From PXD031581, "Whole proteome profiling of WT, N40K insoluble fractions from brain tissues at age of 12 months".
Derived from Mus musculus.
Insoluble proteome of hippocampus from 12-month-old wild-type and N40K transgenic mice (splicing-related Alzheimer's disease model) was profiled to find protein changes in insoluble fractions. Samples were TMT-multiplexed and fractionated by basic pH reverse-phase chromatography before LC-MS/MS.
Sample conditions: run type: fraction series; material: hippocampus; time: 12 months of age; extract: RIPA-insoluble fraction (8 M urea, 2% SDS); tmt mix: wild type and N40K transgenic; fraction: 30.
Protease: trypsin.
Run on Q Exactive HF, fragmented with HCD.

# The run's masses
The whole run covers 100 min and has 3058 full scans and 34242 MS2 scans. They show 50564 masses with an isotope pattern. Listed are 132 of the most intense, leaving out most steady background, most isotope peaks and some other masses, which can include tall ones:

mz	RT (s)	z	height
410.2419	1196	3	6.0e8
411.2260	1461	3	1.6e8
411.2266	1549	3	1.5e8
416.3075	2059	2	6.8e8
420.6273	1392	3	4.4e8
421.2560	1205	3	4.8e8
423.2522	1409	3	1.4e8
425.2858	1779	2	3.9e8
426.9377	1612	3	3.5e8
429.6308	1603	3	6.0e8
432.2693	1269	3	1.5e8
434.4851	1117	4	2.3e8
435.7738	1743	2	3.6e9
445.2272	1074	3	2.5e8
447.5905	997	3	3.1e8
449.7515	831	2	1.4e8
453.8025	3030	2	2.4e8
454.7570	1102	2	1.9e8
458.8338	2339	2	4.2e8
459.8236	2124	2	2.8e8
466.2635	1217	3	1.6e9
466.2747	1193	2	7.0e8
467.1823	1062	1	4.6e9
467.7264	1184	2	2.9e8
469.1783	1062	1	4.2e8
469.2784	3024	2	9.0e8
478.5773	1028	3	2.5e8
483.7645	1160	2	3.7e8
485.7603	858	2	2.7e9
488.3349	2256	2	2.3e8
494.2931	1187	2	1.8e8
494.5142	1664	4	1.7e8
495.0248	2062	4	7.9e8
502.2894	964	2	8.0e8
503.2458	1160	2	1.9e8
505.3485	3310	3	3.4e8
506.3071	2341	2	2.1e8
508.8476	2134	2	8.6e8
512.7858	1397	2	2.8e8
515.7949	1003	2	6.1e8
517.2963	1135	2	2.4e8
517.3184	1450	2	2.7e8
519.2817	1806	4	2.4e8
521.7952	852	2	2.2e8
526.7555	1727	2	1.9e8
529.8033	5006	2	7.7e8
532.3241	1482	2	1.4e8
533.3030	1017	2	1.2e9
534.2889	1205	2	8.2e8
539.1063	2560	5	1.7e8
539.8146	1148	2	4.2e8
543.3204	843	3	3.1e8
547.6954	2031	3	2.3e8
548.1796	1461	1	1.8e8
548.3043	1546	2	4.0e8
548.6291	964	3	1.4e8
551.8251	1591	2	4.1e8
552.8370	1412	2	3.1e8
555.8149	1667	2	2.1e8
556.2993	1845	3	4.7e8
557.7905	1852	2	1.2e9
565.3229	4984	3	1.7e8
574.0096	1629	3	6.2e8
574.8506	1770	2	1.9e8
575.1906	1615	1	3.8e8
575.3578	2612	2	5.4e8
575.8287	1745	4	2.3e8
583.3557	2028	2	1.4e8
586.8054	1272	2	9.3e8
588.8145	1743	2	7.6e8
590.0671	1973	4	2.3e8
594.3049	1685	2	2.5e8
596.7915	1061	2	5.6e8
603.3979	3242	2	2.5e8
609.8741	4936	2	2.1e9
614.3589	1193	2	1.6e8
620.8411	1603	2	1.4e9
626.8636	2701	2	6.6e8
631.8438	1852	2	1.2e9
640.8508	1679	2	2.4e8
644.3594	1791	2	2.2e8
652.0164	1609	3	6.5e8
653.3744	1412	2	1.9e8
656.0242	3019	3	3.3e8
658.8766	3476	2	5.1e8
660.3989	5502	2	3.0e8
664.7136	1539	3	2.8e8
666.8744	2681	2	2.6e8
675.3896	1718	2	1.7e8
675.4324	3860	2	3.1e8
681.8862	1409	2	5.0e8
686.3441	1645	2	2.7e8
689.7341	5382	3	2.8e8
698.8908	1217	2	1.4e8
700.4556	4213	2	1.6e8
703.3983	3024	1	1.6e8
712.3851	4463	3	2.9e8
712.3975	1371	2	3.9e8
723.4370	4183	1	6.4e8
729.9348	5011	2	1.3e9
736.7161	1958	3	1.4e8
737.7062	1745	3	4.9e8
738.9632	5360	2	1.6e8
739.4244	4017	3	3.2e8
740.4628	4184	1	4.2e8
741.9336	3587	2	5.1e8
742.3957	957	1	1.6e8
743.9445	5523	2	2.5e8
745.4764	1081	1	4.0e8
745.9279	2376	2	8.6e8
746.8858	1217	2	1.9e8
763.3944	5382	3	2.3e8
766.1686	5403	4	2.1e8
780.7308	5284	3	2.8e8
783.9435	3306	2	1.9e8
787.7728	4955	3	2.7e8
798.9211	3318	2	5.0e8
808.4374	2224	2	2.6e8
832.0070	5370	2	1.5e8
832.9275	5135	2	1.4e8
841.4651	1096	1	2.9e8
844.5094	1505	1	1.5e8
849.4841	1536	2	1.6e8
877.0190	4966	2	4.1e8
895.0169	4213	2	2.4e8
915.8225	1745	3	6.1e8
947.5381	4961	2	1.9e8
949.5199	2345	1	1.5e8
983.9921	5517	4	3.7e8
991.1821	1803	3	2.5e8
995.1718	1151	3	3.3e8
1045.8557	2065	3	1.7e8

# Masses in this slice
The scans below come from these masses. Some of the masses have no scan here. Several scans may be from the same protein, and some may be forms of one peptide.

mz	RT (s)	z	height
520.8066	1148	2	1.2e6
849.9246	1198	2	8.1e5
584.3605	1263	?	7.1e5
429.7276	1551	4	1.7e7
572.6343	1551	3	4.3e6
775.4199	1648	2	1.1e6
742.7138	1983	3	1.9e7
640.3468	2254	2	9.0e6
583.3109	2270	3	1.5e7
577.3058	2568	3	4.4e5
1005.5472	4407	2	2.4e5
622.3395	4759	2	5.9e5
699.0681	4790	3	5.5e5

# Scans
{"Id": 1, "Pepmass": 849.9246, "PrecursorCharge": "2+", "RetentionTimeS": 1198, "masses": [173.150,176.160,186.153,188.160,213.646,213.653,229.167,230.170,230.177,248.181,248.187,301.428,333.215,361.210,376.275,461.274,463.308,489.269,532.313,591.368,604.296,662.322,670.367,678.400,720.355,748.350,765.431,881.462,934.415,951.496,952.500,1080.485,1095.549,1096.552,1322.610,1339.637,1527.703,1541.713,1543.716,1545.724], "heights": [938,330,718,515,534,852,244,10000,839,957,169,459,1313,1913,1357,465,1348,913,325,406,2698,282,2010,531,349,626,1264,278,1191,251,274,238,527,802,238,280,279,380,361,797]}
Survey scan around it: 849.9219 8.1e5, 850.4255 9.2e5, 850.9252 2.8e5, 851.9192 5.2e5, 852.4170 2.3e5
Peak labels:
m/z 376.275: y1
m/z 463.308: y2
m/z 591.368: y3
m/z 678.400: y4
m/z 765.431: y5
m/z 951.496: y7
m/z 1095.549: y9
m/z 361.210: b1
m/z 489.269: b2
m/z 604.296: b3
m/z 748.350: b5
m/z 934.415: b7
m/z 333.215: a1
m/z 461.274: a2
m/z 720.355: a5
m/z 230.170: cleaved tag
m/z 952.500: y7 iso1
Best hit: [+229.1629]-MQDGSADSSQSK[+229.1629] (confidence 99%)

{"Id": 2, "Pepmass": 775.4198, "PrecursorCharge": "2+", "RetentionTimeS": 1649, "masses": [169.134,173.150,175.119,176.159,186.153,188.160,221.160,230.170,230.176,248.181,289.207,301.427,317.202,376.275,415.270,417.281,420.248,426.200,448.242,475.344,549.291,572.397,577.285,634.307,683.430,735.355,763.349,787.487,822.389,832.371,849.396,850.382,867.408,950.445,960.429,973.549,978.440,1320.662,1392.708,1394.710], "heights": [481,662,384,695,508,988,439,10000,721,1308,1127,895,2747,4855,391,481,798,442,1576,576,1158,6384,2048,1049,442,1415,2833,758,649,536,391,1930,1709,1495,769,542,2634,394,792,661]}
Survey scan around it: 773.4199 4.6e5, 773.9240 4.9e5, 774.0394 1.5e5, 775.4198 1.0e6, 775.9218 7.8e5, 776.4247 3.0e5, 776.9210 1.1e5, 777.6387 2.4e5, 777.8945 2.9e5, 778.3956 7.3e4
Peak labels:
m/z 376.275: y1
m/z 475.344: y2
m/z 572.397: y3
m/z 787.487: y5
m/z 973.549: y7
m/z 317.202: b1
m/z 448.242: b2
m/z 577.285: b3
m/z 634.307: b4
m/z 763.349: b5
m/z 850.382: b6
m/z 978.440: b7
m/z 683.430: y4-17
m/z 832.371: b6-18
m/z 960.429: b7-18
m/z 289.207: a1
m/z 420.248: a2
m/z 549.291: a3
m/z 735.355: a5
m/z 822.389: a6
m/z 950.445: a7
m/z 230.170: cleaved tag
Best hit: [+229.1629]-SMEGESQPVK[+229.1629] (confidence 99%)

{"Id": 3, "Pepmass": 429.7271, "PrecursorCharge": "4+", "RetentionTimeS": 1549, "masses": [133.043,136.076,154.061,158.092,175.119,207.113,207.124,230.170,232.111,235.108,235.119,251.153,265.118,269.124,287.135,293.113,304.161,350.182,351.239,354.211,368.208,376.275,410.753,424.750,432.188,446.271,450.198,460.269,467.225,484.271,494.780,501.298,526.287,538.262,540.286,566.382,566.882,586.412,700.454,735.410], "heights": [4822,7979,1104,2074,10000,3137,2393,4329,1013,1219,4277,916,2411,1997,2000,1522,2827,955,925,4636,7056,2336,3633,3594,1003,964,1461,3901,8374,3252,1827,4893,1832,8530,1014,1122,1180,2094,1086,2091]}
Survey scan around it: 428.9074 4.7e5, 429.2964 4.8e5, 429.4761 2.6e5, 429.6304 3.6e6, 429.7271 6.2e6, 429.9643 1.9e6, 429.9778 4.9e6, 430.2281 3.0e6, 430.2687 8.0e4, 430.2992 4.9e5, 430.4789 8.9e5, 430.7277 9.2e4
Peak labels:
m/z 175.119: y1
m/z 304.161: y2
m/z 467.225: y3
m/z 538.262: y4
m/z 501.298: b2
m/z 251.153: b2^2
m/z 735.410: b4
m/z 368.208: b4^2
m/z 424.750: b5^2
m/z 460.269: b6^2
m/z 540.286: b7^2
m/z 158.092: y1-17
m/z 287.135: y2-17
m/z 450.198: y3-17
m/z 484.271: b2-17
m/z 207.113: int(AY-28)
m/z 207.124: int(PH-28)
m/z 235.108: int(AY)
m/z 235.119: int(PH)
m/z 265.118: int(YE-28)
m/z 293.113: int(YE)
m/z 133.043: imm C(cam)
m/z 136.076: imm Y
m/z 230.170: cleaved tag
Best hit: [+229.1629]-RDPHLAC[+57.0215]VAYER (confidence 99%)

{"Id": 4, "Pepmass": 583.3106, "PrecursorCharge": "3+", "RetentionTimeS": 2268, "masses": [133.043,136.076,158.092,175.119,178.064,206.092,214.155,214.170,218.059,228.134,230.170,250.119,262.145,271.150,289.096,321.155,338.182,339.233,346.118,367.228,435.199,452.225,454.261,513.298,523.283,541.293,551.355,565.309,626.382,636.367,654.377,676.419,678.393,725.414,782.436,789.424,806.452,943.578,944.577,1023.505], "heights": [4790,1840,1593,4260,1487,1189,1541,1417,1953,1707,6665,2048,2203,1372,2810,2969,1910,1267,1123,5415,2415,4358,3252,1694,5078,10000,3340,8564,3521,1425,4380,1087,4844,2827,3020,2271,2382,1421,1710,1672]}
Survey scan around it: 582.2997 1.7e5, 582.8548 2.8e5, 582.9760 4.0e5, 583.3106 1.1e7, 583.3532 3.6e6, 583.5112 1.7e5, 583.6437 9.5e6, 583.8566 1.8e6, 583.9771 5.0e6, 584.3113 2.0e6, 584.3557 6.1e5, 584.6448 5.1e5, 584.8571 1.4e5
Peak labels:
m/z 175.119: y1
m/z 338.182: y2
m/z 452.225: y3
m/z 565.309: y4
m/z 678.393: y5
m/z 806.452: y6
m/z 1023.505: y8
m/z 367.228: b1
m/z 454.261: b2
m/z 541.293: b3
m/z 271.150: b3^2
m/z 654.377: b4
m/z 725.414: b5
m/z 782.436: b6
m/z 158.092: y1-17
m/z 321.155: y2-17
m/z 435.199: y3-17
m/z 789.424: y6-17
m/z 523.283: b3-18
m/z 262.145: b3-18^2
m/z 636.367: b4-18
m/z 339.233: a1
m/z 513.298: a3
m/z 626.382: a4
m/z 218.059: int(GC[+57.0215])
m/z 228.134: int(IN)
m/z 289.096: int(C[+57.0215]Q)
m/z 346.118: int(GC[+57.0215]Q)
m/z 133.043: imm C(cam)
m/z 136.076: imm Y
m/z 230.170: cleaved tag
Best hit: [+229.1629]-HSSLAGC[+57.0215]QIINYR (confidence 99%)

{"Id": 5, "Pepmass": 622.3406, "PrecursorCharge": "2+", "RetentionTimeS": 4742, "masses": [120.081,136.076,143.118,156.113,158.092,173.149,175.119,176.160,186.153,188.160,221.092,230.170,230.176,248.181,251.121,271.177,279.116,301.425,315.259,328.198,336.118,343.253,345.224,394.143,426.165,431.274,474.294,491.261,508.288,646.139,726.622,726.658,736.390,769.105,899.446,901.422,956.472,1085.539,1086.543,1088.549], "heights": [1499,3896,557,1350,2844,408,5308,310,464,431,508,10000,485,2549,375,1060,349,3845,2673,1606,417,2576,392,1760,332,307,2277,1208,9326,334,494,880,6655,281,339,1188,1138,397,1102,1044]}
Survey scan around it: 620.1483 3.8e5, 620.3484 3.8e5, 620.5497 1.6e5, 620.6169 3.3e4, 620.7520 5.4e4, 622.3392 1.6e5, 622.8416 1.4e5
Peak labels:
m/z 175.119: y1
m/z 345.224: y3
m/z 508.288: y4
m/z 901.422: y7
m/z 343.253: b1
m/z 474.294: b2
m/z 736.390: b4
m/z 899.446: b5
m/z 956.472: b6
m/z 158.092: y1-17
m/z 271.177: y2-17
m/z 328.198: y3-17
m/z 491.261: y4-17
m/z 315.259: a1
m/z 221.092: int(YG)
m/z 251.121: int(MF-28)
m/z 279.116: int(MF)
m/z 336.118: int(DYG)
m/z 394.143: int(MFD)
m/z 426.165: int(FDY)
m/z 120.081: imm F
m/z 136.076: imm Y
m/z 230.170: cleaved tag
Best hit: [+229.1629]-IMFDYGLR (confidence 99%)

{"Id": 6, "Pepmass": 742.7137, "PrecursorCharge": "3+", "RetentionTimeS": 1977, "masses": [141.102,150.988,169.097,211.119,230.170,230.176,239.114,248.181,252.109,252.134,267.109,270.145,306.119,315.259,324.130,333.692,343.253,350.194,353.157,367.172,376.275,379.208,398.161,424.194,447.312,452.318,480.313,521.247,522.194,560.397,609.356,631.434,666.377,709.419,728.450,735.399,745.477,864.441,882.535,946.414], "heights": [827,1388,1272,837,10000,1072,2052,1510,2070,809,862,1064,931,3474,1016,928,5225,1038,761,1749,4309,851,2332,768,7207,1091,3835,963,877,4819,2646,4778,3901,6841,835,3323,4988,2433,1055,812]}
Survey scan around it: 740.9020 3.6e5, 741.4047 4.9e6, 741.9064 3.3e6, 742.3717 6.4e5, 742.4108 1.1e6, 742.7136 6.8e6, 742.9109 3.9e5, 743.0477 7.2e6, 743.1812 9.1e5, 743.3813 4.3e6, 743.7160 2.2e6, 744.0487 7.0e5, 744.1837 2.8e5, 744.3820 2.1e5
Peak labels:
m/z 376.275: y1
m/z 447.312: y2
m/z 560.397: y3
m/z 631.434: y4
m/z 745.477: y5
m/z 882.535: y6
m/z 343.253: b1
m/z 480.313: b2
m/z 609.356: b3
m/z 666.377: b4
m/z 333.692: b4^2
m/z 946.414: b6
m/z 728.450: y5-17
m/z 315.259: a1
m/z 452.318: a2
m/z 141.102: int(PA-28)
m/z 169.097: int(PA)
m/z 211.119: int(TH-28)
m/z 239.114: int(TH)
m/z 252.109: int(HN)
m/z 252.134: int(PAT-18)
m/z 267.109: int(HE)
m/z 270.145: int(PAT)
m/z 306.119: int(HEG-18)
m/z 324.130: int(HEG)
m/z 353.157: int(THN)
m/z 424.194: int(ATHN)
m/z 521.247: int(PATHN)
m/z 230.170: cleaved tag
Best hit: [+229.1629]-IHEGC[+47.9847]EEPATHNALAK[+229.1629] (confidence 85%); else something else (confidence 15%)

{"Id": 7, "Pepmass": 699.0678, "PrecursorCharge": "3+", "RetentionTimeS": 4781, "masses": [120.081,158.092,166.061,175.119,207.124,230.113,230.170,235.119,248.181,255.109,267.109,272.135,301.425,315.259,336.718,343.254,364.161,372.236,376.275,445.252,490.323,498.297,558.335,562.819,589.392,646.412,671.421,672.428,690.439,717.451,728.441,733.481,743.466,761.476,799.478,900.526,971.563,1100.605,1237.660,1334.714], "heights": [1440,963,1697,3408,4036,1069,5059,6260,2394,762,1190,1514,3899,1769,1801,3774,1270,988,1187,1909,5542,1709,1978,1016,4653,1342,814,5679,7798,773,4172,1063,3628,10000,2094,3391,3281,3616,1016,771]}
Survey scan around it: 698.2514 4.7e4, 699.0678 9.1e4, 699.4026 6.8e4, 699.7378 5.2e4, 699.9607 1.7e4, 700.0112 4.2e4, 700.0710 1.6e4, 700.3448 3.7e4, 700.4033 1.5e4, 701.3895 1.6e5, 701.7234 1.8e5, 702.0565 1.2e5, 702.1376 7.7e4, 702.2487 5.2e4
Peak labels:
m/z 175.119: y1
m/z 445.252: y4
m/z 558.335: y5
m/z 671.421: y6
m/z 728.441: y7
m/z 799.478: y8
m/z 900.526: y9
m/z 971.563: y10
m/z 1100.605: y11
m/z 1237.660: y12
m/z 1334.714: y13
m/z 343.254: b1
m/z 490.323: b2
m/z 589.392: b3
m/z 690.439: b4
m/z 761.476: b5
m/z 498.297: b7^2
m/z 562.819: b8^2
m/z 158.092: y1-17
m/z 272.135: y2-17
m/z 672.428: b4-18
m/z 743.466: b5-18
m/z 315.259: a1
m/z 733.481: a5
m/z 207.124: int(PH-28)
m/z 230.113: int(TAG)
m/z 235.119: int(PH)
m/z 267.109: int(HE)
m/z 364.161: int(PHE)
m/z 120.081: imm F
m/z 230.170: cleaved tag
Best hit: [+229.1629]-IFVTAPHEATAGIIGVNR (confidence 99%)

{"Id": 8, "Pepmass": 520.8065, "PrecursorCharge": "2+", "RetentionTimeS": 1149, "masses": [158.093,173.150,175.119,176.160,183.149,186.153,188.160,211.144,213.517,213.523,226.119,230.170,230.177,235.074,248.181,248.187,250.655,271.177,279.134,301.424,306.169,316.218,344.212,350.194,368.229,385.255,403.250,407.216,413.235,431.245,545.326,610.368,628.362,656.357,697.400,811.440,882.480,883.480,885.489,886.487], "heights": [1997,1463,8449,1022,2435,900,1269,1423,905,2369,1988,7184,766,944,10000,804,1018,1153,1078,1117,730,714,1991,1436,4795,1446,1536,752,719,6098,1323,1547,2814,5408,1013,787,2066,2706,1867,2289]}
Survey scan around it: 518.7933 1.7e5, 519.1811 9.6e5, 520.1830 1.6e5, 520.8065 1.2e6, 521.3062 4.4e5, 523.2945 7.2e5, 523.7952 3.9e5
Peak labels:
m/z 175.119: y1
m/z 385.255: y3
m/z 610.368: y5
m/z 697.400: y6
m/z 344.212: b1
m/z 431.245: b2
m/z 656.357: b4
m/z 158.093: y1-17
m/z 271.177: y2-17
m/z 368.229: y3-17
m/z 413.235: b2-18
m/z 316.218: a1
m/z 403.250: a2
m/z 628.362: a4
m/z 183.149: int(PL-28)
m/z 211.144: int(PL)
m/z 226.119: int(PQ)
m/z 230.170: cleaved tag
Best hit: [+229.1629]-NSPQPLR (confidence 98%)

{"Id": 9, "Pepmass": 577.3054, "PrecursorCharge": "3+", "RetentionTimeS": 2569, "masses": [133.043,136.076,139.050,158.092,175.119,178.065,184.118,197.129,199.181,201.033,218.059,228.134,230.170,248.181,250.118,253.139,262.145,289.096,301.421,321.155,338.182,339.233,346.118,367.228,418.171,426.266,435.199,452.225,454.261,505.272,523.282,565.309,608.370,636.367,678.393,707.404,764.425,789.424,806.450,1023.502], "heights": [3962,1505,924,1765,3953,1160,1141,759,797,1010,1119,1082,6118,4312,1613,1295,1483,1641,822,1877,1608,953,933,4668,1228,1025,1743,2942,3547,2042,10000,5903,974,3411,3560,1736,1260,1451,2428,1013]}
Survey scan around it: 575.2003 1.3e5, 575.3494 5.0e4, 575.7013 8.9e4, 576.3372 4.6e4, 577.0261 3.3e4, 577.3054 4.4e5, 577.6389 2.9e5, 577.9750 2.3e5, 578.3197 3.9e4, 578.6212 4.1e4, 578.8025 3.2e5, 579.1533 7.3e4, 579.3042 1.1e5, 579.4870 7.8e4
Relative to scan 4, the neutral mass is about 18.02 Da lighter. The peaks in common include scan 4's b2, y1, y2, y3, y4, y5, y6 and y8. Moved by the same mass, divided by the ion's charge: scan 4's b3 to 523.282, b3^2 to 262.145, b4 to 636.367, b5 to 707.404, b6 to 764.425.
Peak labels:
m/z 175.119: y1
m/z 338.182: y2
m/z 452.225: y3
m/z 565.309: y4
m/z 678.393: y5
m/z 806.450: y6
m/z 1023.502: y8
m/z 367.228: b1
m/z 184.118: b1^2
m/z 454.261: b2
m/z 523.282: b3
m/z 262.145: b3^2
m/z 636.367: b4
m/z 707.404: b5
m/z 764.425: b6
m/z 158.092: y1-17
m/z 321.155: y2-17
m/z 435.199: y3-17
m/z 789.424: y6-17
m/z 505.272: b3-18
m/z 253.139: b3-18^2
m/z 339.233: a1
m/z 426.266: a2
m/z 608.370: a4
m/z 218.059: int(GC[+57.0215])
m/z 228.134: int(IN)
m/z 289.096: int(C[+57.0215]Q)
m/z 346.118: int(GC[+57.0215]Q)
m/z 133.043: imm C(cam)
m/z 136.076: imm Y
m/z 230.170: cleaved tag
Best hit: [+229.1629]-HSS[-18.0106]LAGC[+57.0215]QIINYR (confidence 80%); else [+229.1629]-HS[-18.0106]SLAGC[+57.0215]QIINYR (confidence 5%)

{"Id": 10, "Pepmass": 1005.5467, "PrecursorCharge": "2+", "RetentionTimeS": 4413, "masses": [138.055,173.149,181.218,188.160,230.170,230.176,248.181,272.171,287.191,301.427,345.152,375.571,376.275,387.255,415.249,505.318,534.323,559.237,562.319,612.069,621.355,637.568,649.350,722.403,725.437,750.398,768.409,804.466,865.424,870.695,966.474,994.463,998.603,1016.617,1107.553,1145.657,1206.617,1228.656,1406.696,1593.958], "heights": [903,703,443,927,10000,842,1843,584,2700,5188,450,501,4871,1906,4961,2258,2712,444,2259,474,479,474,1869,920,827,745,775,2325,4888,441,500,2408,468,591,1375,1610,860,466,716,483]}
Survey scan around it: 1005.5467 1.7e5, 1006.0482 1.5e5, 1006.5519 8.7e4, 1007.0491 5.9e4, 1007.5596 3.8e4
Peak labels:
m/z 376.275: y1
m/z 505.318: y2
m/z 804.466: y5
m/z 1016.617: y7
m/z 1145.657: y8
m/z 287.191: b1
m/z 415.249: b2
m/z 562.319: b3
m/z 649.350: b4
m/z 750.398: b5
m/z 865.424: b6
m/z 994.463: b7
m/z 1107.553: b8
m/z 1206.617: b9
m/z 1406.696: b11
m/z 998.603: y7-18
m/z 387.255: a2
m/z 534.323: a3
m/z 621.355: a4
m/z 722.403: a5
m/z 966.474: a7
m/z 230.170: cleaved tag
Best hit: [+229.1629]-GQFSTDELVAEVEK[+229.1629] (confidence 99%)

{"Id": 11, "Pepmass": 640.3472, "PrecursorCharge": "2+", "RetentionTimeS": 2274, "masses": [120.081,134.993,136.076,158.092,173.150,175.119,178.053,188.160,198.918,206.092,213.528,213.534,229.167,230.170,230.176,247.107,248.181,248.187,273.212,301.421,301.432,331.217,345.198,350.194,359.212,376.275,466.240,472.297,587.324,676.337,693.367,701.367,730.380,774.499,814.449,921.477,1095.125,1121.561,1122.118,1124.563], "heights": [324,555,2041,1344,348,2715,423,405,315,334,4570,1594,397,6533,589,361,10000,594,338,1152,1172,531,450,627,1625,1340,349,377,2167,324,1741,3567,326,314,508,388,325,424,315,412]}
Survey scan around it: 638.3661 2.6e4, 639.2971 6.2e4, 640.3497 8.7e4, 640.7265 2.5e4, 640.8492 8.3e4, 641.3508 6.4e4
Peak labels:
m/z 175.119: y1
m/z 466.240: y3
m/z 693.367: y5
m/z 921.477: y7
m/z 359.212: b1
m/z 472.297: b2
m/z 587.324: b3
m/z 701.367: b4
m/z 814.449: b5
m/z 158.092: y1-17
m/z 676.337: y5-17
m/z 331.217: a1
m/z 136.076: imm Y
m/z 230.170: cleaved tag
Best hit: [+229.1629]-ELDNLQYR (confidence 99%)

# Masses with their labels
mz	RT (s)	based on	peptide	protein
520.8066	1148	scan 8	[+229.1629]-NSPQPLR	Taok2 (or a close relative)
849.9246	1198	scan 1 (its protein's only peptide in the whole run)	[+229.1629]-MQDGSADSSQSK[+229.1629]	Atp2b2 (rests on one peptide)
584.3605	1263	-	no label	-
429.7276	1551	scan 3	[+229.1629]-RDPHLAC[+57.0215]VAYER	Cltc
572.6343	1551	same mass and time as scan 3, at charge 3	[+229.1629]-RDPHLAC[+57.0215]VAYER	Cltc
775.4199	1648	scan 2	[+229.1629]-SMEGESQPVK[+229.1629]	Cltc
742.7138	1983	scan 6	[+229.1629]-IHEGC[+47.9847]EEPATHNALAK[+229.1629]	Cltc
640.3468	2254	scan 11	[+229.1629]-ELDNLQYR	Taok2 (or a close relative)
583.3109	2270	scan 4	[+229.1629]-HSSLAGC[+57.0215]QIINYR	Cltc
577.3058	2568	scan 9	[+229.1629]-HSS[-18.0106]LAGC[+57.0215]QIINYR (site uncertain)	Cltc
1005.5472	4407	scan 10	[+229.1629]-GQFSTDELVAEVEK[+229.1629]	Cltc
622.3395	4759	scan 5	[+229.1629]-IMFDYGLR	Rabgap1
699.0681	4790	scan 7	[+229.1629]-IFVTAPHEATAGIIGVNR	Cltc

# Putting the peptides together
- Scans 2, 3, 4, 6, 7, 9 and 10: 6 peptides of Clathrin heavy chain 1 (Cltc, Q68FD5). These scans cover residues 131-140, 145-157, 303-320, 838-851, 866-881 and 912-923 of its 1675 residues.
- Scans 8 and 11: 2 peptides of Isoform 2 of Serine/threonine-protein kinase TAO2 (Taok2, Q6ZQ29-2). These scans cover residues 303-310 and 1008-1014 of its 1055 residues. Each could also come from a close relative.